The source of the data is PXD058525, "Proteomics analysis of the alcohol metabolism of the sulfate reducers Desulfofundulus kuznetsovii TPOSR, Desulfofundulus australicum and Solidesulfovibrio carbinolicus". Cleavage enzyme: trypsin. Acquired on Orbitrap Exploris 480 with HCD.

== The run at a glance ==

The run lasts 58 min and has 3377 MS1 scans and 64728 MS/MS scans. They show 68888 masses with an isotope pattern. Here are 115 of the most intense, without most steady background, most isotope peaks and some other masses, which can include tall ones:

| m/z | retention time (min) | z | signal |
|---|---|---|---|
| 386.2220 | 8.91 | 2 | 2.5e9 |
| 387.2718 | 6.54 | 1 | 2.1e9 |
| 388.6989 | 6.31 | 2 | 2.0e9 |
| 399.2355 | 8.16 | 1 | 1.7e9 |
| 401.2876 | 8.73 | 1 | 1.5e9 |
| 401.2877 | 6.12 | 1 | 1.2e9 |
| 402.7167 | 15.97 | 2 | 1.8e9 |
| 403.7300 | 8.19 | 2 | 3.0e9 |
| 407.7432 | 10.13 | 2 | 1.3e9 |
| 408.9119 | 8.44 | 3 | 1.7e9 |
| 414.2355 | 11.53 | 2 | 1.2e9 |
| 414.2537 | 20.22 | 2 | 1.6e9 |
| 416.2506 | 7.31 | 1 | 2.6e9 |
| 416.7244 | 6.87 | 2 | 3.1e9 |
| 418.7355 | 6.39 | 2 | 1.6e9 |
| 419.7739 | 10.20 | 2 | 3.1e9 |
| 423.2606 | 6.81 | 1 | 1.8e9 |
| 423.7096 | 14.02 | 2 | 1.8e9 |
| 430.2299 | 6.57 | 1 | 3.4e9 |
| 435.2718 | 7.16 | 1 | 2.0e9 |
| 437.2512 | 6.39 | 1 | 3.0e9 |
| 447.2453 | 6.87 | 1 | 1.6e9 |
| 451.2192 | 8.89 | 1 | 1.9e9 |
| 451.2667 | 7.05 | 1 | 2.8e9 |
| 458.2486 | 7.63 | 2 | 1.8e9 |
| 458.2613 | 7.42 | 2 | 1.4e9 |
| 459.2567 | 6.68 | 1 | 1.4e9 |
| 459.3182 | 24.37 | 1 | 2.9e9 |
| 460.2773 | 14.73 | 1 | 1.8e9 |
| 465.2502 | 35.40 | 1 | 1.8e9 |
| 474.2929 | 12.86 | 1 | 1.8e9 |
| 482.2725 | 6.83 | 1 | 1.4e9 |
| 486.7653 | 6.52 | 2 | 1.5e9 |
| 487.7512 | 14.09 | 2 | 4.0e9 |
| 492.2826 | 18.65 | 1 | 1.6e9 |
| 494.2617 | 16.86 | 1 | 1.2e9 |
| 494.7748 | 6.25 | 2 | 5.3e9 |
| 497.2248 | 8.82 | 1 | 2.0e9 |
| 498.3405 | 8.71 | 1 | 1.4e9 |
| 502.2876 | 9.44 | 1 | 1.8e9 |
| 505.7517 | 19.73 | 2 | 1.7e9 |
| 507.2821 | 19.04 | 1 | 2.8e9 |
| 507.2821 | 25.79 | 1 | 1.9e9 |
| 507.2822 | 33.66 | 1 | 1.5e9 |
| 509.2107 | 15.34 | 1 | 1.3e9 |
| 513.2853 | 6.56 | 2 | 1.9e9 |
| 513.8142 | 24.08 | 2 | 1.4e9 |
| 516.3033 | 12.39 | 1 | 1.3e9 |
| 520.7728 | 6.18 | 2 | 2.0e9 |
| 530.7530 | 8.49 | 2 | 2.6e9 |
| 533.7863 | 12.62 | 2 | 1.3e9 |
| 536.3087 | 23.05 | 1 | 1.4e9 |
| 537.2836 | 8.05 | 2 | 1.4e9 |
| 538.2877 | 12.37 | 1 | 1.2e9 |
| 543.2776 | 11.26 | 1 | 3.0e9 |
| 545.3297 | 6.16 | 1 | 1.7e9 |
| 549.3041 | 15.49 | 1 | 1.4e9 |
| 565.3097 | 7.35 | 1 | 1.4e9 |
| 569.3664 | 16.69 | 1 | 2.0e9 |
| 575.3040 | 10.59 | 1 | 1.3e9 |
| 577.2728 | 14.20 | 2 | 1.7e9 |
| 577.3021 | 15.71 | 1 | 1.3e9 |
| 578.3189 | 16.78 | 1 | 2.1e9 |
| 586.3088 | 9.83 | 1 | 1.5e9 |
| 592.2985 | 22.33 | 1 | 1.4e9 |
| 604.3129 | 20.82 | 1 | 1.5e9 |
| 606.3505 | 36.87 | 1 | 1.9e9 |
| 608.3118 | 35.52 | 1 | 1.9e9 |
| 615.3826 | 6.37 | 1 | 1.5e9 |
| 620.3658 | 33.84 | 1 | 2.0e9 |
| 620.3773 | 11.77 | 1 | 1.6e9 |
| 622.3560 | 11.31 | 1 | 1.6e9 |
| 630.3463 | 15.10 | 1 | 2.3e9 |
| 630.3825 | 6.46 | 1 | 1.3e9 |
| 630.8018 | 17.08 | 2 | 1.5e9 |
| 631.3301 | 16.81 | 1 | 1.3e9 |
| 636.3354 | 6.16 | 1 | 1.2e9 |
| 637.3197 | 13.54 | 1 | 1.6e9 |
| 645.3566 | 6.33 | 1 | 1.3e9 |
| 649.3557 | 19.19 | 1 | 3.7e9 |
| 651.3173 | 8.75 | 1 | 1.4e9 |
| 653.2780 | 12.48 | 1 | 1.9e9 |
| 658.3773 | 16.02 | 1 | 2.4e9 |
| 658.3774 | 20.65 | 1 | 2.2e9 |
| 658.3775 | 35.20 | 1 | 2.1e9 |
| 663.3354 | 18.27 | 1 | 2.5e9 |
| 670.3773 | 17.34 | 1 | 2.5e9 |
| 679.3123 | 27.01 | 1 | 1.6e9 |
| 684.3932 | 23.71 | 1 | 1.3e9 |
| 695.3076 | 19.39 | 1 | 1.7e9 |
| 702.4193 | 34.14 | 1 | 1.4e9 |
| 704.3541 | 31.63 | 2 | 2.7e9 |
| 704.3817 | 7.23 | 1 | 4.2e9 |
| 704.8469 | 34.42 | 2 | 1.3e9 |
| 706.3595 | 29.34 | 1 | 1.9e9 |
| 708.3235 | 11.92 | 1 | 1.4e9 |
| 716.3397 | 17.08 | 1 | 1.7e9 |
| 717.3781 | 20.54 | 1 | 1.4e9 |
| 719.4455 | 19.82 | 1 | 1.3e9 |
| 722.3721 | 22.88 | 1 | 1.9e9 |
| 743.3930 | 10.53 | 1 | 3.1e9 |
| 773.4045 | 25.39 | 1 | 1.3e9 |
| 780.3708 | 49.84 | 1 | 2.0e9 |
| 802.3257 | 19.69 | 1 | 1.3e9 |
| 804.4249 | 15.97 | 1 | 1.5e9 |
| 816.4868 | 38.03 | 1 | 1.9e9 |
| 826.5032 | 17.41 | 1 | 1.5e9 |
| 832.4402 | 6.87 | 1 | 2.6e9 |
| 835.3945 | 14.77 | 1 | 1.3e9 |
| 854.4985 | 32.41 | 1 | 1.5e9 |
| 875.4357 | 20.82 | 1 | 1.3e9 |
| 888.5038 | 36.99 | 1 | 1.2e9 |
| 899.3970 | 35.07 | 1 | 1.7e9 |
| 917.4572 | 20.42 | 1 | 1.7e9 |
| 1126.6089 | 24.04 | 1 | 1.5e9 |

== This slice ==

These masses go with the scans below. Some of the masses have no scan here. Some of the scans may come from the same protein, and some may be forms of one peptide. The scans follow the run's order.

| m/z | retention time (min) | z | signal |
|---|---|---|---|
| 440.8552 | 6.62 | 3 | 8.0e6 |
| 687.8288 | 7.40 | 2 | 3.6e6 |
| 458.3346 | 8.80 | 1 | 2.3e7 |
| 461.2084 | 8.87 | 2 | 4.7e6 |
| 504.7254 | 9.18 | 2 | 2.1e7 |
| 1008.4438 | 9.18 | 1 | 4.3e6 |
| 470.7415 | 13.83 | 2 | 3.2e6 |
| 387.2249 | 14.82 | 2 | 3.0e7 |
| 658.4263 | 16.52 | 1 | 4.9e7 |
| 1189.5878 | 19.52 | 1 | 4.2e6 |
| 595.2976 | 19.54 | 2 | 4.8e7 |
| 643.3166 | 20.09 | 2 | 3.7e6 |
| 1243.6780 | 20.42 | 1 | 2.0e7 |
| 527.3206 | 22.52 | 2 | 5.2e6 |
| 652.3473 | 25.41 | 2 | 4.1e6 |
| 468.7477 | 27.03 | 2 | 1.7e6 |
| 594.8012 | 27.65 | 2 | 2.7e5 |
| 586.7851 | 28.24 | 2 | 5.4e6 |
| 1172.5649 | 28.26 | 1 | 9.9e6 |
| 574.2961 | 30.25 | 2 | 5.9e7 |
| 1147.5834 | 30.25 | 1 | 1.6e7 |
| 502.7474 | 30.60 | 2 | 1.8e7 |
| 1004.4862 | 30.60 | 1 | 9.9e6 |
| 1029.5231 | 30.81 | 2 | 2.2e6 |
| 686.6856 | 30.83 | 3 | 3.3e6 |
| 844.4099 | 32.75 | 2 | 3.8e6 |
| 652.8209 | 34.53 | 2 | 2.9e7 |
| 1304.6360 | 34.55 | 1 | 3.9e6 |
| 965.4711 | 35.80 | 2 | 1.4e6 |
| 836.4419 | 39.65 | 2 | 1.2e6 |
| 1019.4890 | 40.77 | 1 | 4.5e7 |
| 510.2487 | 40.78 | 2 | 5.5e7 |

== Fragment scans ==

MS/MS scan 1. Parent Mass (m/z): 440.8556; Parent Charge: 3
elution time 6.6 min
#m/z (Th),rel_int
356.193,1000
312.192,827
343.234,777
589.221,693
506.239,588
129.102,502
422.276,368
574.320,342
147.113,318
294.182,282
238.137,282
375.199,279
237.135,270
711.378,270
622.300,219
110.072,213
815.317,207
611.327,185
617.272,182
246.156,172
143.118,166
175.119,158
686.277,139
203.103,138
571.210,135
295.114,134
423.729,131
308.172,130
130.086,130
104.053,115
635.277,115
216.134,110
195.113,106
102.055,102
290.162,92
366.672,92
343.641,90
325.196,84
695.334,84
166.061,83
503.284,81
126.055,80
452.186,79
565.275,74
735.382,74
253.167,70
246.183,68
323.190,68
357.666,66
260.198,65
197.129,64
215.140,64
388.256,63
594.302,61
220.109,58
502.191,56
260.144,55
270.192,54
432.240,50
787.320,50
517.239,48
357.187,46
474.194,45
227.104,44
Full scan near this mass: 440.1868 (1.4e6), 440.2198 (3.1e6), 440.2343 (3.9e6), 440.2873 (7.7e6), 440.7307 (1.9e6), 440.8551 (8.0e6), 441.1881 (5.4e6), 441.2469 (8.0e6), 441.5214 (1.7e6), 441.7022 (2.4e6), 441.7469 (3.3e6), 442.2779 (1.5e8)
Proposed sequence: SDRDDPEMEAR, probability 99%
Protein: Phosphomethylpyrimidine synthase (SAMN02745219_03345, A0A1M6M783, Desulfofundulus thermosubterraneus)
Interpreted peaks: E immonium at 102.055, M immonium at 104.053, y1 at 175.119, y2 at 246.156, b5++ at 295.114, b6++ at 343.641, y3-H2O at 357.187, y6-H2O++ at 357.666, y6++ at 366.672, y3 at 375.199, b4 at 474.194, internal-DRDD at 502.191, y4 at 506.239, b5-H2O at 571.210, b5 at 589.221, y5 at 635.277, b6 at 686.277, a7 at 787.320, b7 at 815.317

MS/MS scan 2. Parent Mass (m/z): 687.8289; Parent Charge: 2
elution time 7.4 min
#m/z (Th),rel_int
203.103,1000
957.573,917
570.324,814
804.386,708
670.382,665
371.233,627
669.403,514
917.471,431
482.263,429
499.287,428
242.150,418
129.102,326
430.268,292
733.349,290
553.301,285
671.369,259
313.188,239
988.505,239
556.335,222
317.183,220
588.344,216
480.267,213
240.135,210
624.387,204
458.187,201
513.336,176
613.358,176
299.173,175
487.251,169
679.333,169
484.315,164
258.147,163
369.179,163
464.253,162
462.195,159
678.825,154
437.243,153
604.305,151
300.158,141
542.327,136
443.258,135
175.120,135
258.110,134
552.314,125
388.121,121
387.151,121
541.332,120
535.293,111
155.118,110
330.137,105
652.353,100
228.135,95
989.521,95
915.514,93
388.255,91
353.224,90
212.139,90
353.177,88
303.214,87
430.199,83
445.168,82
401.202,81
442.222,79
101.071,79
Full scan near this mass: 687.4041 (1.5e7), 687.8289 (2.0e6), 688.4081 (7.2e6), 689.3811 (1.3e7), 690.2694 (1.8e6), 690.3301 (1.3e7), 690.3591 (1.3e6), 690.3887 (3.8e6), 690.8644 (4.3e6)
Proposed sequence: AGEEALAEEGDRK, probability 99%
Protein: Small, acid-soluble spore protein, alpha/beta type (SAMN02745218_00249, A0A1M4T7G6, Desulfofundulus australicus)
Interpreted peaks: a2 at 101.071, y1-H2O at 129.102, b3 at 258.110, y2 at 303.214, b4 at 387.151, b5 at 458.187, y5 at 604.305, parent-H2O++ at 678.825, y6 at 733.349, y7 at 804.386, y8 at 917.471, y9 at 988.505

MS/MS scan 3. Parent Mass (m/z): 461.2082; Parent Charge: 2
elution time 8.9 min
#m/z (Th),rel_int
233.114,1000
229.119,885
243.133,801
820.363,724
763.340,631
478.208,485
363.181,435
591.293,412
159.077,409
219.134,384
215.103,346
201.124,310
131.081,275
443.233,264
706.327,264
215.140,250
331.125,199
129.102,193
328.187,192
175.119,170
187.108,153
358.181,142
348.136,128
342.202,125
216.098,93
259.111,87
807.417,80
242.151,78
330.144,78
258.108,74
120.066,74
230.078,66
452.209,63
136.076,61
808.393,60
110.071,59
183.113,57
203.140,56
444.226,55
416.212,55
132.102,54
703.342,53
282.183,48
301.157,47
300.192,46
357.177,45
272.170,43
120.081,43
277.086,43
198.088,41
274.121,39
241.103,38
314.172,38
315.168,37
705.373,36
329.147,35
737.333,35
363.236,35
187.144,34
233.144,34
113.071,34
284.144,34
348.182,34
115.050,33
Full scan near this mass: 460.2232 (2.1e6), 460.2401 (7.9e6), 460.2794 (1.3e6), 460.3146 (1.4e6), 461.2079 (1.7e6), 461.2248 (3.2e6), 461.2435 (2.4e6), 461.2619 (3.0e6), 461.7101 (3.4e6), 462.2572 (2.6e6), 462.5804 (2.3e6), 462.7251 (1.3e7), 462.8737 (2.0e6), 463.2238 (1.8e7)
Proposed sequence: TGGDIDGMR, probability 99%
Protein: Phosphomethylpyrimidine synthase (SAMN02745219_03345, A0A1M6M783, Desulfofundulus thermosubterraneus)
Interpreted peaks: a2 at 131.081, b2 at 159.077, y1 at 175.119, b3-H2O at 198.088, b3 at 216.098, internal-GGD at 230.078, b4 at 331.125, y3 at 363.181, y4 at 478.208, y5 at 591.293, y6 at 706.327, y7 at 763.340, y8 at 820.363

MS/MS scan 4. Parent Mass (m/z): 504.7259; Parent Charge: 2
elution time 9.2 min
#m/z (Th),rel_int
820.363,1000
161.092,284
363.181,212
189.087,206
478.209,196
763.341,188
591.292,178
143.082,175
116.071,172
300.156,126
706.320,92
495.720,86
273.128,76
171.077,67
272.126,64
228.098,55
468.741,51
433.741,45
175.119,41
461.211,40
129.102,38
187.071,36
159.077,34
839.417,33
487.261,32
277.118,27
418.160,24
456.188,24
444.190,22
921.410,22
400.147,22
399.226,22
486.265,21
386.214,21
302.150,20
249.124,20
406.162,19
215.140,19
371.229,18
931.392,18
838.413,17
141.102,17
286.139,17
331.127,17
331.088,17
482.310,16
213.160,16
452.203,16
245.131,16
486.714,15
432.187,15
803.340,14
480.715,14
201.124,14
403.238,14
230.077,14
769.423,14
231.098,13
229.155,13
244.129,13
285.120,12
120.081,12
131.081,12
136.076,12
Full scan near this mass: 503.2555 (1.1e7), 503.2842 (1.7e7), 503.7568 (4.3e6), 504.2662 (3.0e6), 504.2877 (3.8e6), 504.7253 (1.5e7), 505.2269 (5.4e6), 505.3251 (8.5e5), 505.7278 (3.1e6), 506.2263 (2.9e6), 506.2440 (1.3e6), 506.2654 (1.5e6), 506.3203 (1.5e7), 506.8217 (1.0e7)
Against scan 3, the neutral mass is about 87.04 Da heavier. The peaks in common include that scan's y1, y3, y4, y5, y6, y7 and y8. Shifted by that mass: scan 3's b4 to 418.160 (b5 here).
Proposed sequence: STGGDIDGMR, probability 99%
Protein: Phosphomethylpyrimidine synthase (SAMN02745219_03345, A0A1M6M783, Desulfofundulus thermosubterraneus)
Interpreted peaks: internal-TG-CO at 131.081, internal-TG at 159.077, a2 at 161.092, b2-H2O at 171.077, y1 at 175.119, b2 at 189.087, b3-H2O at 228.098, internal-GGD at 230.077, b4-H2O at 285.120, internal-GDI at 286.139, internal-TGGD at 331.127, y3 at 363.181, b5-H2O at 400.147, b5 at 418.160, y9-H2O++ at 452.203, y9++ at 461.211, y4 at 478.209, parent-H2O++ at 495.720, y5 at 591.292, y6 at 706.320, y7 at 763.341, y8-NH3 at 803.340, y8 at 820.363, y9 at 921.410

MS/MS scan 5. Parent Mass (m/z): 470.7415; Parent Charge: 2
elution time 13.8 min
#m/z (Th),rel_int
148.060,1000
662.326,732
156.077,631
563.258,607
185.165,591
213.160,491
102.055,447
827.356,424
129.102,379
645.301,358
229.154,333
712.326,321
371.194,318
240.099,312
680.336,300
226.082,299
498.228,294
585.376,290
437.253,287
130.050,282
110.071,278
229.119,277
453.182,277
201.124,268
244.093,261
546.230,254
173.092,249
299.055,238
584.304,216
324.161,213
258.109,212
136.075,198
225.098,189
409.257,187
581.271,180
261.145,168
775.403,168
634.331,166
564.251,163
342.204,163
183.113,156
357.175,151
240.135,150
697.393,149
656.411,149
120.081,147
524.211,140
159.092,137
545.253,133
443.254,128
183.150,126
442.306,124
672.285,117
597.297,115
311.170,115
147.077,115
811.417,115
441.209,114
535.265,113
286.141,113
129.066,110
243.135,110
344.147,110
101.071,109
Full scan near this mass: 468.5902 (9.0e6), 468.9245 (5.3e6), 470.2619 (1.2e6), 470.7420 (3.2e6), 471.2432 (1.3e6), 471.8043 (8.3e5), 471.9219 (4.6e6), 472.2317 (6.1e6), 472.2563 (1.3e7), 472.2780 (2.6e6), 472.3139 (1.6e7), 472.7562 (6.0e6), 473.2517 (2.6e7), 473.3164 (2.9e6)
Proposed sequence: ENLSHVIE, probability 99%
Protein: Pyridoxal phosphate homeostasis protein (SAMN02745219_00665, A0A1M6CFQ8, Desulfofundulus thermosubterraneus)
Interpreted peaks: a1 at 102.055, H immonium at 110.071, y1-H2O at 130.050, y1 at 148.060, b2-H2O at 226.082, y4-H2O++ at 240.135, y2-H2O at 243.135, b2 at 244.093, y2 at 261.145, y3-H2O at 342.204, b3 at 357.175, internal-LSHV at 437.253, b5-H2O at 563.258, b5 at 581.271, y5 at 584.304, b6-H2O at 662.326, b6 at 680.336, y6 at 697.393, b7-H2O at 775.403

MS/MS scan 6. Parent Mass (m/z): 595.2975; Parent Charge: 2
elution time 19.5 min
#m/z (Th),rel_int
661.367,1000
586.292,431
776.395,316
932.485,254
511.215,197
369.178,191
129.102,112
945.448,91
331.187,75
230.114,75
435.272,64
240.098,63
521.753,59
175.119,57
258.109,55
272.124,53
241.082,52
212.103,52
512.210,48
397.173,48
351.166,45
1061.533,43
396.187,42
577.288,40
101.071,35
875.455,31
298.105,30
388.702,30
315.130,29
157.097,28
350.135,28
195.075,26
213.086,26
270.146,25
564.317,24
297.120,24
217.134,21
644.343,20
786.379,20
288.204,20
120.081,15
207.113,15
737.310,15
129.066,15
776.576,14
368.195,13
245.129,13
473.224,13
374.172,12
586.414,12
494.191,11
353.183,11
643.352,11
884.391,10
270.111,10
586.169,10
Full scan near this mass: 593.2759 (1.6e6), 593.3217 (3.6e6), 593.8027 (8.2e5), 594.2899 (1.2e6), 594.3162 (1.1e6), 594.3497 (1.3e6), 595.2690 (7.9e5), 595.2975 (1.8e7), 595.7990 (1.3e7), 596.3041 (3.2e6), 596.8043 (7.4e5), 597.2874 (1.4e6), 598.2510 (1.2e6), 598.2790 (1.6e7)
Proposed sequence: QEGVDPEFIR, probability 99%
Protein: Phosphomethylpyrimidine synthase (SAMN02745219_03345, A0A1M6M783, Desulfofundulus thermosubterraneus)
Interpreted peaks: a1 at 101.071, F immonium at 120.081, internal-GV-CO at 129.102, internal-GV at 157.097, y1 at 175.119, internal-DP at 213.086, a2 at 230.114, b2-H2O at 240.098, b2-NH3 at 241.082, b2 at 258.109, internal-GVD at 272.124, y2 at 288.204, b3-H2O at 297.120, b3-NH3 at 298.105, b3 at 315.130, y5++ at 331.187, internal-GVDP at 369.178, internal-PEF at 374.172, y6++ at 388.702, b4-H2O at 396.187, b4-NH3 at 397.173, y3 at 435.272, b5-H2O at 511.215, y4 at 564.317, parent-H2O++ at 586.292, y5-H2O at 643.352, y5-NH3 at 644.343, y5 at 661.367, b7-H2O at 737.310, y6 at 776.395, y7 at 875.455, y8 at 932.485, y9 at 1061.533

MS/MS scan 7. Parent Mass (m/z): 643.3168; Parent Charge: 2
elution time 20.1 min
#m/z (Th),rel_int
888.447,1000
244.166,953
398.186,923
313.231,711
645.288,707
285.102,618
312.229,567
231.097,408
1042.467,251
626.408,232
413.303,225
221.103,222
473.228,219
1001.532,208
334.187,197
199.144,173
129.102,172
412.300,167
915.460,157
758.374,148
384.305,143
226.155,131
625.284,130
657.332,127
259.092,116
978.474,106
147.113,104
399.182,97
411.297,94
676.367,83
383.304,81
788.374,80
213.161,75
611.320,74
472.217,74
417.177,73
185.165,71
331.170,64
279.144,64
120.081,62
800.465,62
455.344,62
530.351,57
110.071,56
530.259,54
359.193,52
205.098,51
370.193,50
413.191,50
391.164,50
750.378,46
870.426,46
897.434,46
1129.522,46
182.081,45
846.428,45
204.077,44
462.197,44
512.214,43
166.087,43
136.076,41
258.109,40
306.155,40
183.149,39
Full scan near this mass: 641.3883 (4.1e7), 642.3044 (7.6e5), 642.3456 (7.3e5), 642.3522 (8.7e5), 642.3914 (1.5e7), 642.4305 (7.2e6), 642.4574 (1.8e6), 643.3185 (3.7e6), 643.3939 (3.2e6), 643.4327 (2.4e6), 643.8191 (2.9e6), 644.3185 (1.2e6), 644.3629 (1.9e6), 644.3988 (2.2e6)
Proposed sequence: M[Oxidation]HIPDGFLDPK, probability 95%
Protein: Cobalt/nickel transport system permease protein (SAMN02745219_01962, A0A1M6HA50, Desulfofundulus thermosubterraneus)
Interpreted peaks: H immonium at 110.071, F immonium at 120.081, y1-H2O at 129.102, y1 at 147.113, b2-CH4SO at 221.103, y2-H2O at 226.155, y2 at 244.166, b2 at 285.102, b3-CH4SO at 334.187, y3 at 359.193, a3 at 370.193, b3 at 398.186, internal-PDGF at 417.177, internal-PDGFL at 530.259, parent-CH4SO++ at 611.320, internal-PDGFLD at 645.288, y6 at 676.367, y8 at 888.447, b9-CH4SO at 978.474, y9 at 1001.532, b9 at 1042.467

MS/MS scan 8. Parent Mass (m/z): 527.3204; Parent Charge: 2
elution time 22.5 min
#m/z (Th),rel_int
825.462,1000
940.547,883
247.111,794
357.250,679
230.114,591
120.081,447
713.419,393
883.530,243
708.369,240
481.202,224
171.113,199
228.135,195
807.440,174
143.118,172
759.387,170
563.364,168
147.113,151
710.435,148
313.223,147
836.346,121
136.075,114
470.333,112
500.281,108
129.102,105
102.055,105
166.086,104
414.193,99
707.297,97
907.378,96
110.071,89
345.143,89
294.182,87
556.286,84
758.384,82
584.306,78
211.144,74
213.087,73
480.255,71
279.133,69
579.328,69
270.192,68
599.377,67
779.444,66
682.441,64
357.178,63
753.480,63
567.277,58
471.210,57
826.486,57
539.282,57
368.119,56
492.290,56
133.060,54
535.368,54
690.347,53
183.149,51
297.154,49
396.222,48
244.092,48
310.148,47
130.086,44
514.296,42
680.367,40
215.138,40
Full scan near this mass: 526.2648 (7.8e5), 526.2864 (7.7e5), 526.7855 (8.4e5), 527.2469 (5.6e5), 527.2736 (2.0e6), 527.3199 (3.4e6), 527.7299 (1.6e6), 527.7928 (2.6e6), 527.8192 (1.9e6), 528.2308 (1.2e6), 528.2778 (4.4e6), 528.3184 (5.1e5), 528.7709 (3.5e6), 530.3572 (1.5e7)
Proposed sequence: IGGINEIPLK, probability 99%
Protein: Transcriptional regulator containing PAS, AAA-type ATPase, and DNA-binding Fis domains (SAMN02745218_00150, A0A1M4SKE7, Desulfofundulus australicus)
Interpreted peaks: E immonium at 102.055, y1-H2O at 129.102, y1-NH3 at 130.086, a2 at 143.118, y1 at 147.113, b2 at 171.113, b3 at 228.135, internal-INE at 357.178, y3 at 357.250, y4 at 470.333, b6-NH3 at 567.277, b6 at 584.306, y5 at 599.377, b7-NH3 at 680.367, y6 at 713.419, y8 at 883.530, y9 at 940.547

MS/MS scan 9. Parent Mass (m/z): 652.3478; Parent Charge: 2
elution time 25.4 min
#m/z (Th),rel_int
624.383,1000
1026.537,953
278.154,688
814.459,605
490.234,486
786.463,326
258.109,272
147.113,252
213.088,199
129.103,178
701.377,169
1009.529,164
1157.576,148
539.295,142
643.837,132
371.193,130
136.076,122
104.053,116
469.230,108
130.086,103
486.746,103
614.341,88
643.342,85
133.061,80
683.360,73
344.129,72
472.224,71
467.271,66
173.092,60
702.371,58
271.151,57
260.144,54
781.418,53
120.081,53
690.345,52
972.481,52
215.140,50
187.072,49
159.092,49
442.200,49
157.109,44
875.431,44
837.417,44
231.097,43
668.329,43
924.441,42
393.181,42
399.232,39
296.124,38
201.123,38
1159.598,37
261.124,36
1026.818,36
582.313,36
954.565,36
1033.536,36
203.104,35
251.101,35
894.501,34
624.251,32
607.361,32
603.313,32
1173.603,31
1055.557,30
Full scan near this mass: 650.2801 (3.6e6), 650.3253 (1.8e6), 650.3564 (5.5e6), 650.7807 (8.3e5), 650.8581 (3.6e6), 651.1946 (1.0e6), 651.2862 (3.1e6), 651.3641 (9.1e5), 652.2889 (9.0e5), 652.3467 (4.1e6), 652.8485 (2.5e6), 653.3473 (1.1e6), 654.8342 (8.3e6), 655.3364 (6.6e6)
Proposed sequence: RNPVFSLPDMK, probability 99%
Protein: sulfate adenylyltransferase (SAMN02745219_03055, A0A1M6L4S9, Desulfofundulus thermosubterraneus)
Interpreted peaks: M immonium at 104.053, F immonium at 120.081, y1-H2O at 129.103, y1-NH3 at 130.086, y1 at 147.113, internal-SL at 201.123, internal-PD at 213.088, y2-H2O at 260.144, y2-NH3 at 261.124, b2 at 271.151, y2 at 278.154, internal-PDM at 344.129, y3 at 393.181, b4 at 467.271, y4-H2O at 472.224, y4 at 490.234, y5 at 603.313, b5 at 614.341, parent-H2O++ at 643.342, parent-NH3++ at 643.837, b6-H2O at 683.360, y6 at 690.345, b6 at 701.377, a7 at 786.463, b7 at 814.459, y7 at 837.417, b9 at 1026.537, y9 at 1033.536, b10 at 1157.576

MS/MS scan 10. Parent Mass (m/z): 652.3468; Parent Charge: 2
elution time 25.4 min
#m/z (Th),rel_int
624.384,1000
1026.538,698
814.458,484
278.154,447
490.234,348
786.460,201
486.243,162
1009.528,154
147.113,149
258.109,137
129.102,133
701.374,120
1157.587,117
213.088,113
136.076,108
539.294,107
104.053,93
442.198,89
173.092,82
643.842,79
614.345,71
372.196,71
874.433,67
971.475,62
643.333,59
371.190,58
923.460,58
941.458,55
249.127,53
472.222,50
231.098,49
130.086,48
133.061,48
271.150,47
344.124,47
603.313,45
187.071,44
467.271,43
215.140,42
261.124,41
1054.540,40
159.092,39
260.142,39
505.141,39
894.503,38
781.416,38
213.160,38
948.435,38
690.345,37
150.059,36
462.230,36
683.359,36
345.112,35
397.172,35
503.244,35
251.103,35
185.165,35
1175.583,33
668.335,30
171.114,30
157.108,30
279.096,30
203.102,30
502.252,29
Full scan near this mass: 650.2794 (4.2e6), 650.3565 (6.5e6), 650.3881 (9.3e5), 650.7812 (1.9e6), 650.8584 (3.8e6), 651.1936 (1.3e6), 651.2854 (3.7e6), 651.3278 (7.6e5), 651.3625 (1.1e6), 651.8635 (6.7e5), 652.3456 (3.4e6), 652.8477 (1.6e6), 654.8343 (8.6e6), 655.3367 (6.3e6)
The same precursor as scan 9 and at about the same time. The peaks in common include that scan's b7, b9, b10, y1, y2, y4, y5 and y6.
Proposed sequence: RNPVFSLPDMK, probability 99%
Protein: sulfate adenylyltransferase (SAMN02745219_03055, A0A1M6L4S9, Desulfofundulus thermosubterraneus)
Interpreted peaks: M immonium at 104.053, y1-H2O at 129.102, y1-NH3 at 130.086, y1 at 147.113, internal-PD at 213.088, y2-H2O at 260.142, y2-NH3 at 261.124, b2 at 271.150, y2 at 278.154, b4 at 467.271, y4-H2O at 472.222, y4 at 490.234, y5 at 603.313, b5 at 614.345, parent-H2O++ at 643.333, parent-NH3++ at 643.842, b6-H2O at 683.359, y6 at 690.345, b6 at 701.374, a7 at 786.460, b7 at 814.458, b9-NH3 at 1009.528, b9 at 1026.538, b10 at 1157.587

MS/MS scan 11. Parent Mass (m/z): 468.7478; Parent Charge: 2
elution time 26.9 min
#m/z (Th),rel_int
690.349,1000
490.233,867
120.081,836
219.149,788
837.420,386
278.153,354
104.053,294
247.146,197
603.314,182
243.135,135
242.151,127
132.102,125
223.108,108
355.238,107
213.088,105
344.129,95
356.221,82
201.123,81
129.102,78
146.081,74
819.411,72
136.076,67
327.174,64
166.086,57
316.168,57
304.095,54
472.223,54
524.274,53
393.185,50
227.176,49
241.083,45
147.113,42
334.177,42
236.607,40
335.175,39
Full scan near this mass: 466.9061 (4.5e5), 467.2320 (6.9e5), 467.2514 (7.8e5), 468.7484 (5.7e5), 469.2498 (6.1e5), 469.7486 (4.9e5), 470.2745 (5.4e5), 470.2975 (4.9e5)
Compared with scan 10, this peptide measures about 367.20 Da lighter. The peaks in common include that scan's y1, y2, y4, y5 and y6. Shifted by that mass: scan 10's b5 to 247.146 (b2 here), b6 to 334.177 (b3 here).
Proposed sequence: VFSLPDMK, probability 99%
Protein: sulfate adenylyltransferase (SAMN02745219_03055, A0A1M6L4S9, Desulfofundulus thermosubterraneus)
Interpreted peaks: M immonium at 104.053, F immonium at 120.081, y1-H2O at 129.102, y1 at 147.113, internal-SL at 201.123, internal-PD at 213.088, a2 at 219.149, b2 at 247.146, y2 at 278.153, b3-H2O at 316.168, b3 at 334.177, internal-PDM at 344.129, y3 at 393.185, y4-H2O at 472.223, y4 at 490.233, y5 at 603.314, y6 at 690.349, y7-H2O at 819.411, y7 at 837.420

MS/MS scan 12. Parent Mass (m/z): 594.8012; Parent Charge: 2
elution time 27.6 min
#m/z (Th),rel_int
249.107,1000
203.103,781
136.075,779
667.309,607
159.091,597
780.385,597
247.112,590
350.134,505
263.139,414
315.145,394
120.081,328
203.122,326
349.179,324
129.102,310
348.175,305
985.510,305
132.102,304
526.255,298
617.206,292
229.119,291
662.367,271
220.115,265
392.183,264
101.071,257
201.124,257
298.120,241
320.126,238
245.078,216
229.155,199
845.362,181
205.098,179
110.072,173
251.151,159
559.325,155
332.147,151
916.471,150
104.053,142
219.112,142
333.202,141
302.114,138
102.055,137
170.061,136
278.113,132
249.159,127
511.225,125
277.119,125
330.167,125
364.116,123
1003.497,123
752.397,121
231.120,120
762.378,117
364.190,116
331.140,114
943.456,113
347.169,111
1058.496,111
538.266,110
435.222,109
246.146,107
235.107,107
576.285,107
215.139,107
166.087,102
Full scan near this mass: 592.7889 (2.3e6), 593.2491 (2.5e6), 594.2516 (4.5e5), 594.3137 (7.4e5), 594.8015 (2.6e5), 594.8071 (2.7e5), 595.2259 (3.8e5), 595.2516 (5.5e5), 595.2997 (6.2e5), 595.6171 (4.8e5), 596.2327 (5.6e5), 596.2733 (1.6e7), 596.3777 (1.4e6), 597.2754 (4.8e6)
Proposed sequence: HLSAEEIYNL, probability 85%; or HLSEAEIYNL, probability 10%
Protein: Fur family transcriptional regulator, ferric uptake regulator (SAMN02745219_00622, A0A1M6CBN9, Desulfofundulus thermosubterraneus)
Interpreted peaks (first sequence): E immonium at 102.055, H immonium at 110.072, y1 at 132.102, Y immonium at 136.075, y2-NH3 at 229.119, y2 at 246.146, b2 at 251.151, y3-NH3 at 392.183, b5 at 538.266, b6 at 667.309, a7 at 752.397, b7-H2O at 762.378, b7 at 780.385, b8 at 943.456

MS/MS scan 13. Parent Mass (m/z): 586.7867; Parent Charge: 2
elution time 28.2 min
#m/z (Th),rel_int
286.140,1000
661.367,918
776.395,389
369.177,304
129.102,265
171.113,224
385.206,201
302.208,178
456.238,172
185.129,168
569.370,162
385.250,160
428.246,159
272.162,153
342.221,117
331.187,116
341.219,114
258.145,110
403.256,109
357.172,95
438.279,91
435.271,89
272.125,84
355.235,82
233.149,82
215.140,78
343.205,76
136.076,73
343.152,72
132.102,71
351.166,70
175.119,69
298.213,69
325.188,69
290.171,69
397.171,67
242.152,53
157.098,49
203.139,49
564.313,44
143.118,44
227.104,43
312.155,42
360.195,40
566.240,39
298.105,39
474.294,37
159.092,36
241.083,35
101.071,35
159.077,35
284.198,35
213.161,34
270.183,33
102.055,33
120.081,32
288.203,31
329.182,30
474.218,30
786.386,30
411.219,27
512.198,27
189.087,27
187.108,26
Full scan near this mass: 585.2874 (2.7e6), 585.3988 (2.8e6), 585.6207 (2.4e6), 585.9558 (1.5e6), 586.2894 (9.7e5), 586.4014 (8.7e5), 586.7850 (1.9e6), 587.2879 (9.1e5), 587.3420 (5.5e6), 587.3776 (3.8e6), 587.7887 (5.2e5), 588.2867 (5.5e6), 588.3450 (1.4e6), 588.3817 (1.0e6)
Relative to scan 6, this peptide measures about 17.02 Da lighter. The peaks in common include scan 6's y1, y2, y3, y4, y5, y5++ and y6. Moved by the same mass: that scan's b2 to 241.083, b3 to 298.105.
Proposed sequence: [Gln->pyro-Glu]-QEGVDPEFIR, probability 99%
Protein: Phosphomethylpyrimidine synthase (SAMN02745219_03345, A0A1M6M783, Desulfofundulus thermosubterraneus)
Interpreted peaks: Q immonium at 101.071, E immonium at 102.055, F immonium at 120.081, y1 at 175.119, b2 at 241.083, internal-GVD at 272.125, internal-EGV at 286.140, y2 at 288.203, b3 at 298.105, internal-VDP at 312.155, y5++ at 331.187, a4 at 369.177, b4 at 397.171, y3 at 435.271, b5 at 512.198, y4 at 564.313, y5 at 661.367, y6 at 776.395

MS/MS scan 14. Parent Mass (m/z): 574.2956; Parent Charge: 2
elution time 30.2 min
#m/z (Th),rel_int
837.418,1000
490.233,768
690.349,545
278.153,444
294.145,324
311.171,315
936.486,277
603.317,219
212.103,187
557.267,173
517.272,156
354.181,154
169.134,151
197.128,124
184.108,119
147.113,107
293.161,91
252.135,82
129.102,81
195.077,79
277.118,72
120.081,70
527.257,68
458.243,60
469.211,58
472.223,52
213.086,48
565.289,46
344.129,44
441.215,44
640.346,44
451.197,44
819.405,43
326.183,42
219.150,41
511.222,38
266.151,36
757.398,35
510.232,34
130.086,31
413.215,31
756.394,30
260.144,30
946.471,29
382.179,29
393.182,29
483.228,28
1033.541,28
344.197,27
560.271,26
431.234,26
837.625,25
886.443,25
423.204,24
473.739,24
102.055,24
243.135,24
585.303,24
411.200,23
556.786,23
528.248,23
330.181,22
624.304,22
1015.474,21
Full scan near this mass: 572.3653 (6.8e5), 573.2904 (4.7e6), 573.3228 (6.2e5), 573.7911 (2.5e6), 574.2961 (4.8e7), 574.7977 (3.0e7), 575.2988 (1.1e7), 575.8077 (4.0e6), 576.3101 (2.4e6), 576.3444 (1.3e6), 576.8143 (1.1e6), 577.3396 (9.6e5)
Relative to scan 10, the neutral mass is about 156.10 Da lighter. Recurring here: that scan's y1, y2, y4, y5 and y6. Moved by the same mass: scan 10's b4 to 311.171 (b3 here), b5 to 458.243 (b4 here).
Proposed sequence: NPVFSLPDMK, probability 99%
Protein: sulfate adenylyltransferase (SAMN02745219_03055, A0A1M6L4S9, Desulfofundulus thermosubterraneus)
Interpreted peaks: F immonium at 120.081, y1-H2O at 129.102, y1-NH3 at 130.086, y1 at 147.113, internal-PV-CO at 169.134, a2 at 184.108, b2-NH3 at 195.077, internal-PV at 197.128, b2 at 212.103, internal-PD at 213.086, y2-H2O at 260.144, y2 at 278.153, b3-H2O at 293.161, b3-NH3 at 294.145, b3 at 311.171, internal-PDM at 344.129, internal-PVF at 344.197, y3 at 393.182, b4-NH3 at 441.215, b4 at 458.243, y4-H2O at 472.223, y4 at 490.233, y9++ at 517.272, b5-H2O at 527.257, b5-NH3 at 528.248, parent-H2O++ at 565.289, y5-H2O at 585.303, y5 at 603.317, b6-H2O at 640.346, y6 at 690.349, y7-H2O at 819.405, y7 at 837.418, y8 at 936.486, y9 at 1033.541

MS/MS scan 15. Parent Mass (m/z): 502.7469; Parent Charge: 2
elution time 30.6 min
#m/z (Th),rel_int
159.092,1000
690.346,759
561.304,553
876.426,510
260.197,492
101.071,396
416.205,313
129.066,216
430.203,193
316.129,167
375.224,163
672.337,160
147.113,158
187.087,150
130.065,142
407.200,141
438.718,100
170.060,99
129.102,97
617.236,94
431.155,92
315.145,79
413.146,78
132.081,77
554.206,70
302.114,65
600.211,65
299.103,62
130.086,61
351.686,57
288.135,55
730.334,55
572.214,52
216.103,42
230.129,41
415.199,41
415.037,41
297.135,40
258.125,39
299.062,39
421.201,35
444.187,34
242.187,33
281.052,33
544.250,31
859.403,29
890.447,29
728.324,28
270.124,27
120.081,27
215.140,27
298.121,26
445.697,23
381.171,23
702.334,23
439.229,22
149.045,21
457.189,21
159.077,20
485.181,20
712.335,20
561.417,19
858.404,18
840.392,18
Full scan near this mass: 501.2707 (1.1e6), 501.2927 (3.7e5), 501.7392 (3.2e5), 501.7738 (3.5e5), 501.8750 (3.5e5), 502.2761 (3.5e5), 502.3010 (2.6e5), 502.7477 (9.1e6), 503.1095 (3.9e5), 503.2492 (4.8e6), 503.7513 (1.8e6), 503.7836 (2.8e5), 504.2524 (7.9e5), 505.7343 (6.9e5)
Proposed sequence: GAWEWDLK, probability 99%
Protein: Phosphomethylpyrimidine synthase (SAMN02745219_03345, A0A1M6M783, Desulfofundulus thermosubterraneus)
Interpreted peaks: a2 at 101.071, b2 at 129.066, y1-H2O at 129.102, y1-NH3 at 130.086, y1 at 147.113, W immonium at 159.092, internal-AW-CO at 230.129, y2-H2O at 242.187, internal-AW at 258.125, y2 at 260.197, internal-WE-CO at 288.135, b3-H2O at 297.135, internal-WE-H2O at 298.121, internal-WD at 302.114, b3 at 315.145, internal-WE at 316.129, y3 at 375.224, internal-EWD-H2O at 413.146, internal-WDL at 415.199, y6-NH3++ at 430.203, internal-EWD at 431.155, y6++ at 438.718, b4 at 444.187, y4 at 561.304, internal-WEWD at 617.236, y5-H2O at 672.337, y5 at 690.346, y6-NH3 at 859.403, y6 at 876.426

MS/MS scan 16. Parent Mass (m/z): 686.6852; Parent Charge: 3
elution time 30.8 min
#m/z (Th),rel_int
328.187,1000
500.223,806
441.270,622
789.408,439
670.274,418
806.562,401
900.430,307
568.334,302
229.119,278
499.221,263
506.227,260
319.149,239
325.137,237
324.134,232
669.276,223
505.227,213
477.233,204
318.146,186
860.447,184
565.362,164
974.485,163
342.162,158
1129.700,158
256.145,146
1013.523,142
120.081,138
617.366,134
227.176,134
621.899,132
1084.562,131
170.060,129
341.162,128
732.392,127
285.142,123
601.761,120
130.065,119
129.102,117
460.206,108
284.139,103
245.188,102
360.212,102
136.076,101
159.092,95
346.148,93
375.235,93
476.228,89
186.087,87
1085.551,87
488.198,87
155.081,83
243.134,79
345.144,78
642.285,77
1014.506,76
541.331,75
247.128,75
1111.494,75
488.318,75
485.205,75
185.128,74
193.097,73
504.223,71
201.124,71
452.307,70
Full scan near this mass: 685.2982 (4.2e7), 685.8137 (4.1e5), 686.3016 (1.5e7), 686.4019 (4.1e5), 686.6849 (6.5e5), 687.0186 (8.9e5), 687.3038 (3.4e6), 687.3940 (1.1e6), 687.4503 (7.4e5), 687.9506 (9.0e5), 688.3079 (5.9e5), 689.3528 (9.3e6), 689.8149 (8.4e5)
Proposed sequence: KELGLEDDLANAGDELTVR, probability 99%
Protein: Small, acid-soluble spore protein, alpha/beta type (SAMN02745218_00249, A0A1M4T7G6, Desulfofundulus australicus)
Interpreted peaks: y3 at 375.235, y4 at 488.318, b5 at 541.331, y5 at 617.366, y6 at 732.392, y7 at 789.408, y8 at 860.447, b8 at 900.430, y9 at 974.485, b9 at 1013.523, b10 at 1084.562

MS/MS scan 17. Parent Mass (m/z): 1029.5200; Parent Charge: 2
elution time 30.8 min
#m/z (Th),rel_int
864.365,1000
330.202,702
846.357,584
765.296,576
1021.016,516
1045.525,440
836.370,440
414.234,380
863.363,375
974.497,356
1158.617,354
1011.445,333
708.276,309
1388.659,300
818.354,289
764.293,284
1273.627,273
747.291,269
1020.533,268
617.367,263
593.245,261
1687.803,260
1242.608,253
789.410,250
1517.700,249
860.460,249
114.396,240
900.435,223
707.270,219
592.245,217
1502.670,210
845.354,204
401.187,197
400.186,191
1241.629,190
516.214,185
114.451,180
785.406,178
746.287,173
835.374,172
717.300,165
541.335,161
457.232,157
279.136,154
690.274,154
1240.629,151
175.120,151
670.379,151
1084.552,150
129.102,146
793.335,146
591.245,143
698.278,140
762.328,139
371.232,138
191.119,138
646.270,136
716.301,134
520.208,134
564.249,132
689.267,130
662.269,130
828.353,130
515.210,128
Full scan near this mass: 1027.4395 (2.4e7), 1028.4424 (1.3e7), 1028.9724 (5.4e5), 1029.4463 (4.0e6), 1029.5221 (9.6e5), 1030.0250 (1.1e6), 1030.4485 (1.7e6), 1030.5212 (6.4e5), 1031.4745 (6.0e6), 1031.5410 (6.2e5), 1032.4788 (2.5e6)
Same neutral mass as scan 16, at another charge and at about the same time. Shared peaks include scan 16's b5, b8, b10, y5, y7, y8 and y9.
Proposed sequence: KELGLEDDLANAGDELTVR, probability 99%
Protein: Small, acid-soluble spore protein, alpha/beta type (SAMN02745218_00249, A0A1M4T7G6, Desulfofundulus australicus)
Interpreted peaks: y1 at 175.120, b3 at 371.232, b5 at 541.335, y5 at 617.367, b6 at 670.379, b7 at 785.406, y7 at 789.410, y8 at 860.460, b8 at 900.435, y9 at 974.497, parent-H2O++ at 1020.533, parent-NH3++ at 1021.016, y10 at 1045.525, b10 at 1084.552, y11 at 1158.617, y12 at 1273.627, y13 at 1388.659, y14 at 1517.700, y16 at 1687.803

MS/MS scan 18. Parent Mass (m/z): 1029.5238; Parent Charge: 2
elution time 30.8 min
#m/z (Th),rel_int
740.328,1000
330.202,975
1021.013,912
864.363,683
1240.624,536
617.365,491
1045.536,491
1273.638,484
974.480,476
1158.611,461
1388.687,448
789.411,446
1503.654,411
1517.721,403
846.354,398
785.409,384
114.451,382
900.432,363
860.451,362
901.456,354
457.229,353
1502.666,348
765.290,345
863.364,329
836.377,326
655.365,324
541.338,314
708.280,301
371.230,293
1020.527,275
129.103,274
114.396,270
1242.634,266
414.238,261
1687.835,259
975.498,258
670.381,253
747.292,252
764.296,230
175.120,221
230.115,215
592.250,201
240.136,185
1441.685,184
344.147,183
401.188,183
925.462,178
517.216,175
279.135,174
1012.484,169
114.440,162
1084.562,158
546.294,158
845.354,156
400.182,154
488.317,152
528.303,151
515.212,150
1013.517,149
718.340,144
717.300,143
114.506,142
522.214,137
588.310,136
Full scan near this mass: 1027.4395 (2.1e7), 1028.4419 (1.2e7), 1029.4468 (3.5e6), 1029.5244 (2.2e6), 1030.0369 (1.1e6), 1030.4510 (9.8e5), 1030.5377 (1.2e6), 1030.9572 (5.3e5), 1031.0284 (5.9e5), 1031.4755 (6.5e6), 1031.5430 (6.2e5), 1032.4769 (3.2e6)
The same neutral mass as scan 16, in a different charge state and at about the same time. The peaks in common include scan 16's b8, b9, b10, y4, y5, y7, y8 and y9.
Proposed sequence: KELGLEDDLANAGDELTVR, probability 99%
Protein: Small, acid-soluble spore protein, alpha/beta type (SAMN02745218_00249, A0A1M4T7G6, Desulfofundulus australicus)
Interpreted peaks: y1 at 175.120, b2-H2O at 240.136, internal-DDL at 344.147, b3 at 371.230, y4 at 488.317, b5 at 541.338, y5 at 617.365, b6 at 670.381, b7 at 785.409, y7 at 789.411, y8 at 860.451, b8 at 900.432, y9 at 974.480, b9 at 1013.517, parent-H2O++ at 1020.527, parent-NH3++ at 1021.013, y10 at 1045.536, b10 at 1084.562, y11 at 1158.611, y12 at 1273.638, y13 at 1388.687, b14 at 1441.685, y14 at 1517.721, y16 at 1687.835

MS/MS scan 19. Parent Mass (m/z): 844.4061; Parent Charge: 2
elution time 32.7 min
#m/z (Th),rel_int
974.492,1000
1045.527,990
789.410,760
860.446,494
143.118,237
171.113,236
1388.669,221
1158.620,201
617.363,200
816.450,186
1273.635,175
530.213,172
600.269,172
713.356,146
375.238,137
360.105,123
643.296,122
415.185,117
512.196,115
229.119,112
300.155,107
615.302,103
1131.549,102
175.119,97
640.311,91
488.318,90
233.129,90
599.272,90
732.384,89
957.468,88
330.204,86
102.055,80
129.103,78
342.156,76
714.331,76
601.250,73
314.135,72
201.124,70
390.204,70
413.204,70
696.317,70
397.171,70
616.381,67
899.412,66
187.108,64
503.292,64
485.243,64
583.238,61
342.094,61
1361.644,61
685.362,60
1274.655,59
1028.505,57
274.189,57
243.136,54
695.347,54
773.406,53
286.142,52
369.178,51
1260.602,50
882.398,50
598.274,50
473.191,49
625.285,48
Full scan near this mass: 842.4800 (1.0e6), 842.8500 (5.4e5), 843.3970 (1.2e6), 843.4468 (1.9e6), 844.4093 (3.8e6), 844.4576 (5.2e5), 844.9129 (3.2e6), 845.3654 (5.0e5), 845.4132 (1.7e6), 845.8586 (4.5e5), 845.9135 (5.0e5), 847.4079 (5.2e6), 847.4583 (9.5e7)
Relative to scan 17, this peptide measures about 370.23 Da lighter. The peaks in common include that scan's y5, y7, y8, y9, y10, y11, y12 and y13. Shifted by that mass: that scan's b5 to 171.113 (b2 here), b6 to 300.155 (b3 here), b7 to 415.185 (b4 here), b8 to 530.213 (b5 here), b10 to 714.331 (b7 here).
Proposed sequence: GLEDDLANAGDELTVR, probability 90%
Protein: Small, acid-soluble spore protein, alpha/beta type (SAMN02745218_00249, A0A1M4T7G6, Desulfofundulus australicus)
Interpreted peaks: E immonium at 102.055, a2 at 143.118, b2 at 171.113, y1 at 175.119, internal-TV at 201.124, internal-DL at 229.119, internal-LE at 243.136, y2 at 274.189, b3 at 300.155, internal-EDD-H2O at 342.094, internal-EDD at 360.105, y3 at 375.238, b4-H2O at 397.171, b4 at 415.185, internal-LEDD at 473.191, y4 at 488.318, b5-H2O at 512.196, b5 at 530.213, a6 at 615.302, y5 at 617.363, b6-H2O at 625.285, b6 at 643.296, b7-H2O at 696.317, b7 at 714.331, y6 at 732.384, y7 at 789.410, y8 at 860.446, b9-NH3 at 882.398, b9 at 899.412, y9-NH3 at 957.468, y9 at 974.492, y10-NH3 at 1028.505, y10 at 1045.527, y11 at 1158.620, y12 at 1273.635, y13 at 1388.669

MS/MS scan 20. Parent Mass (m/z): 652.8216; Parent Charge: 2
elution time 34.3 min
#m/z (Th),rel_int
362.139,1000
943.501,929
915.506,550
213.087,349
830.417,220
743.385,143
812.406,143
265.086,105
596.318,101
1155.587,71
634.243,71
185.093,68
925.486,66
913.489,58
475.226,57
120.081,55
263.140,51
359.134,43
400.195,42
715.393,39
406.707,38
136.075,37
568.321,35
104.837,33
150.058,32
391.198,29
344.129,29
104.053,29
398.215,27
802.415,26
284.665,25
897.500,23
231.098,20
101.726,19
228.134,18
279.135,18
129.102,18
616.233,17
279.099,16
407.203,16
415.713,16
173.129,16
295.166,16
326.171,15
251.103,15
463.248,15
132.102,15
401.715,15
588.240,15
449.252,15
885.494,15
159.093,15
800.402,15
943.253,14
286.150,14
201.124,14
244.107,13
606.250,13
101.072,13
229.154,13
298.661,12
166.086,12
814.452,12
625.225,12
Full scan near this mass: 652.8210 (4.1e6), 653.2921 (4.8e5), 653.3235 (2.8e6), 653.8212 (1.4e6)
Proposed sequence: ERNPVFSLPDM, probability 99%
Protein: sulfate adenylyltransferase (SAMN02745219_03055, A0A1M6L4S9, Desulfofundulus thermosubterraneus)
Interpreted peaks: M immonium at 104.053, F immonium at 120.081, y1 at 150.058, internal-SL-CO at 173.129, internal-PD-CO at 185.093, internal-SL at 201.124, internal-PD at 213.087, y2 at 265.086, b2 at 286.150, b5++ at 298.661, internal-LPD at 326.171, y3-H2O at 344.129, y3 at 362.139, b3 at 400.195, b7-H2O++ at 406.707, b7-NH3++ at 407.203, b7++ at 415.713, b8-H2O++ at 463.248, y4 at 475.226, a5 at 568.321, b5 at 596.318, a6 at 715.393, b6 at 743.385, b7-H2O at 812.406, b7 at 830.417, a8 at 915.506, b8-H2O at 925.486, b8 at 943.501, b10 at 1155.587

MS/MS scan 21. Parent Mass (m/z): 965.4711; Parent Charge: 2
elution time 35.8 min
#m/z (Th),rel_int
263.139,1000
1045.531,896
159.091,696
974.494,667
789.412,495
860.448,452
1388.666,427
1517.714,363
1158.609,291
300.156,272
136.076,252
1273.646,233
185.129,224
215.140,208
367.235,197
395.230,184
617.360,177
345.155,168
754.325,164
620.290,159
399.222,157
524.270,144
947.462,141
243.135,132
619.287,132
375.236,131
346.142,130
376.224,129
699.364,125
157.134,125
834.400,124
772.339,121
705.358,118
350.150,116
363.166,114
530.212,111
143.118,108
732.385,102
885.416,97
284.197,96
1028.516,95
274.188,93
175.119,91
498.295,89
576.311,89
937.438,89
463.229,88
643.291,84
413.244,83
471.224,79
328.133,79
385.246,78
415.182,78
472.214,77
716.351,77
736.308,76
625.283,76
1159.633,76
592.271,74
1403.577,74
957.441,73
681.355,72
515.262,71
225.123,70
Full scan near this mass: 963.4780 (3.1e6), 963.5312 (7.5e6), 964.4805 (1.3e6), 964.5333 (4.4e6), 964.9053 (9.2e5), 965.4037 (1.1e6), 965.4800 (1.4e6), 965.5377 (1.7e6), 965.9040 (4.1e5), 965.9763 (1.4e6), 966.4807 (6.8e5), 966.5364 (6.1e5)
Against scan 17, this peptide measures about 128.10 Da lighter. Shared peaks include that scan's y7, y8, y9, y10, y11, y12, y13 and y14. Moved by the same mass: scan 17's b3 to 243.135 (b2 here), b5 to 413.244 (b4 here), b8 to 772.339 (b7 here).
Proposed sequence: ELGLEDDLANAGDELTVR, probability 99%
Protein: Small, acid-soluble spore protein, alpha/beta type (SAMN02745218_00249, A0A1M4T7G6, Desulfofundulus australicus)
Interpreted peaks: internal-LA-CO at 157.134, y1 at 175.119, internal-LA at 185.129, a2 at 215.140, b2-H2O at 225.123, b2 at 243.135, y2 at 274.188, internal-LGL at 284.197, b3 at 300.156, y3 at 375.236, a4 at 385.246, b4-H2O at 395.230, b4 at 413.244, internal-GLED at 415.182, b5-H2O at 524.270, y5 at 617.360, y6 at 732.385, b7-H2O at 754.325, b7 at 772.339, y7 at 789.412, y8 at 860.448, b8 at 885.416, y9 at 974.494, y10 at 1045.531, y11 at 1158.609, y12 at 1273.646, y13 at 1388.666, y14 at 1517.714

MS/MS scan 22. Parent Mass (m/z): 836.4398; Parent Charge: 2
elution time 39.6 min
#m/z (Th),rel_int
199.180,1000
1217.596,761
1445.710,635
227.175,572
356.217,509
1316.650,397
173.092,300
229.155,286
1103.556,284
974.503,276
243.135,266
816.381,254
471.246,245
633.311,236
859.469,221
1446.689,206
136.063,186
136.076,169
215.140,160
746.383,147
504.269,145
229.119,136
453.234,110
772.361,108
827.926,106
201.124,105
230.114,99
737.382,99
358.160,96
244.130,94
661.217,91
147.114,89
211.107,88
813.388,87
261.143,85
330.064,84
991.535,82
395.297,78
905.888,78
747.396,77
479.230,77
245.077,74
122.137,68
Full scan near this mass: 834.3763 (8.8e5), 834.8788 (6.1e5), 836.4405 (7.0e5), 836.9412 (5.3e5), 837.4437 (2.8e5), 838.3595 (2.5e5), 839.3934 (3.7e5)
Proposed sequence: IIEVNEDLLEDLEK, probability 99%
Protein: Fur family transcriptional regulator, ferric uptake regulator (SAMN02745219_00622, A0A1M6CBN9, Desulfofundulus thermosubterraneus)
Interpreted peaks: y1 at 147.114, a2 at 199.180, internal-EV-CO at 201.124, internal-EV-H2O at 211.107, internal-IE-CO at 215.140, b2 at 227.175, internal-EV at 229.119, internal-IE at 243.135, internal-ED at 245.077, b3 at 356.217, internal-EDL at 358.160, internal-EDLL at 471.246, y4 at 504.269, y5 at 633.311, y6 at 746.383, b7 at 813.388, parent-NH3++ at 827.926, y7 at 859.469, y8 at 974.503, y9 at 1103.556, y10 at 1217.596, y11 at 1316.650, y12 at 1445.710

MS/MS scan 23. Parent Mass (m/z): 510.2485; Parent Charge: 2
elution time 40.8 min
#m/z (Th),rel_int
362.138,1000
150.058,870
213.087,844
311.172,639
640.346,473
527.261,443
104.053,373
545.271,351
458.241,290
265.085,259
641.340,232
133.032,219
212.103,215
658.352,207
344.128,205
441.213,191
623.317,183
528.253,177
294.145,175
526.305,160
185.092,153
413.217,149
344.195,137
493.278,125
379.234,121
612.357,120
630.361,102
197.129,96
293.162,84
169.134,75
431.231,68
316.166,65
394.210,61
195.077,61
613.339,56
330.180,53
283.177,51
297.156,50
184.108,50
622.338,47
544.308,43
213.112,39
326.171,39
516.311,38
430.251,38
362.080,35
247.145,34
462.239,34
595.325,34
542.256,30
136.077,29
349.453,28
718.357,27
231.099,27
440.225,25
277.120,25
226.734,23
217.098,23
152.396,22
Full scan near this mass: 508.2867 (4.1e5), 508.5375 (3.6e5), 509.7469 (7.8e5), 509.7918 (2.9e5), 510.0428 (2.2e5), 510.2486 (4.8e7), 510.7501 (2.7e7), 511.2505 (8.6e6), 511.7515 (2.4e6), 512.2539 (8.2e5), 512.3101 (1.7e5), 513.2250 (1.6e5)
Against scan 14, this peptide measures about 128.09 Da lighter. The peaks in common include scan 14's b2, b3 and b4. Shifted by that mass: that scan's y2 to 150.058 (y1 here), y3 to 265.085 (y2 here), y4 to 362.138 (y3 here).
Proposed sequence: NPVFSLPDM, probability 99%
Protein: sulfate adenylyltransferase (SAMN02745219_03055, A0A1M6L4S9, Desulfofundulus thermosubterraneus)
Interpreted peaks: M immonium at 104.053, y1 at 150.058, internal-PV-CO at 169.134, a2 at 184.108, internal-PD-CO at 185.092, b2-NH3 at 195.077, internal-PV at 197.129, b2 at 212.103, internal-PD at 213.087, internal-VF at 247.145, y2 at 265.085, a3 at 283.177, b3-H2O at 293.162, b3-NH3 at 294.145, b3 at 311.172, internal-LPD at 326.171, y3-H2O at 344.128, internal-PVF at 344.195, y3 at 362.138, internal-PVFS at 431.231, b4-H2O at 440.225, b4-NH3 at 441.213, b4 at 458.241, b5-H2O at 527.261, b5 at 545.271, a6 at 630.361, b6-H2O at 640.346, b6 at 658.352

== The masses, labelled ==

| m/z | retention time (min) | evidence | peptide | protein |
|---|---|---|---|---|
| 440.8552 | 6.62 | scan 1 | SDRDDPEMEAR | Phosphomethylpyrimidine synthase (A0A1M6M783) |
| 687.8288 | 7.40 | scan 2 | AGEEALAEEGDRK | Small, acid-soluble spore protein, alpha/beta type (A0A1M4T7G6) |
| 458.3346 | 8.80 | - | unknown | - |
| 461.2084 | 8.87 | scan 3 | TGGDIDGMR | Phosphomethylpyrimidine synthase (A0A1M6M783) |
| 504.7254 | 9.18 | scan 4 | STGGDIDGMR | Phosphomethylpyrimidine synthase (A0A1M6M783) |
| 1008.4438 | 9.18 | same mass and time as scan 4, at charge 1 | STGGDIDGMR | Phosphomethylpyrimidine synthase (A0A1M6M783) |
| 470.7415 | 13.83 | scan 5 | ENLSHVIE | Pyridoxal phosphate homeostasis protein (A0A1M6CFQ8) |
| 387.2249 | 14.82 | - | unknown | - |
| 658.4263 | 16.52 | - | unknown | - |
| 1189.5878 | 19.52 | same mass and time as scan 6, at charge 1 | QEGVDPEFIR | Phosphomethylpyrimidine synthase (A0A1M6M783) |
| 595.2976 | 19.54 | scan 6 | QEGVDPEFIR | Phosphomethylpyrimidine synthase (A0A1M6M783) |
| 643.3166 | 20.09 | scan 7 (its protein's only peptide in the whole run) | M[Oxidation]HIPDGFLDPK | Cobalt/nickel transport system permease protein (A0A1M6HA50) (rests on one peptide) |
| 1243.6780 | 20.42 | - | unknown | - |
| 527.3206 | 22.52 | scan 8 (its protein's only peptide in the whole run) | IGGINEIPLK | Transcriptional regulator containing PAS, AAA-type ATPase, and DNA-binding Fis domains (A0A1M4SKE7) (rests on one peptide) |
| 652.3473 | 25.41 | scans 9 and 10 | RNPVFSLPDMK | sulfate adenylyltransferase (A0A1M6L4S9) |
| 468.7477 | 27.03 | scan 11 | VFSLPDMK | sulfate adenylyltransferase (A0A1M6L4S9) |
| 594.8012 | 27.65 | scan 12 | HLSAEEIYNL | Fur family transcriptional regulator, ferric uptake regulator (A0A1M6CBN9) |
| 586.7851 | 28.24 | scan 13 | [Gln->pyro-Glu]-QEGVDPEFIR | Phosphomethylpyrimidine synthase (A0A1M6M783) |
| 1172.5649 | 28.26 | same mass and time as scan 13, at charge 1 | [Gln->pyro-Glu]-QEGVDPEFIR | Phosphomethylpyrimidine synthase (A0A1M6M783) |
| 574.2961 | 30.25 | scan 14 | NPVFSLPDMK | sulfate adenylyltransferase (A0A1M6L4S9) |
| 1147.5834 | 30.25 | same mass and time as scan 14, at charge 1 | NPVFSLPDMK | sulfate adenylyltransferase (A0A1M6L4S9) |
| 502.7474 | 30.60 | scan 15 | GAWEWDLK | Phosphomethylpyrimidine synthase (A0A1M6M783) |
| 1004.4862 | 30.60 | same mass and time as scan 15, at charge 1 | GAWEWDLK | Phosphomethylpyrimidine synthase (A0A1M6M783) |
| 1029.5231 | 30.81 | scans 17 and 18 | KELGLEDDLANAGDELTVR | Small, acid-soluble spore protein, alpha/beta type (A0A1M4T7G6) |
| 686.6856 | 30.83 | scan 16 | KELGLEDDLANAGDELTVR | Small, acid-soluble spore protein, alpha/beta type (A0A1M4T7G6) |
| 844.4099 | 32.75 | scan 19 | GLEDDLANAGDELTVR | Small, acid-soluble spore protein, alpha/beta type (A0A1M4T7G6) |
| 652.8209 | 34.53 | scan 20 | ERNPVFSLPDM | sulfate adenylyltransferase (A0A1M6L4S9) |
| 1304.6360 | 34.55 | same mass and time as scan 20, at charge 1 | ERNPVFSLPDM | sulfate adenylyltransferase (A0A1M6L4S9) |
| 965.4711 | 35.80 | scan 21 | ELGLEDDLANAGDELTVR | Small, acid-soluble spore protein, alpha/beta type (A0A1M4T7G6) |
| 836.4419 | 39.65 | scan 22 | IIEVNEDLLEDLEK | Fur family transcriptional regulator, ferric uptake regulator (A0A1M6CBN9) |
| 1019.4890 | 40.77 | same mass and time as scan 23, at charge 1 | NPVFSLPDM | sulfate adenylyltransferase (A0A1M6L4S9) |
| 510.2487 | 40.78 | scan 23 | NPVFSLPDM | sulfate adenylyltransferase (A0A1M6L4S9) |

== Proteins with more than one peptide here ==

- Scans 1, 3, 4, 6, 13 and 15: 5 peptides of Phosphomethylpyrimidine synthase (SAMN02745219_03345, A0A1M6M783, Desulfofundulus thermosubterraneus). These scans cover residues 22-31, 71-81, 98-107 and 364-371 of its 424 residues.
- Scans 2, 16, 17, 18, 19 and 21: 4 peptides of Small, acid-soluble spore protein, alpha/beta type (SAMN02745218_00249, A0A1M4T7G6, Desulfofundulus australicus). These scans cover residues 25-43 and 59-71 of its 80 residues.
- Scans 9, 10, 11, 14, 20 and 23: 5 peptides of sulfate adenylyltransferase (SAMN02745219_03055, A0A1M6L4S9, Desulfofundulus thermosubterraneus). These scans cover residues 408-419 of its 420 residues.
- Scans 12 and 22: 2 peptides of Fur family transcriptional regulator, ferric uptake regulator (SAMN02745219_00622, A0A1M6CBN9, Desulfofundulus thermosubterraneus). These scans cover residues 37-46 and 107-120 of its 149 residues.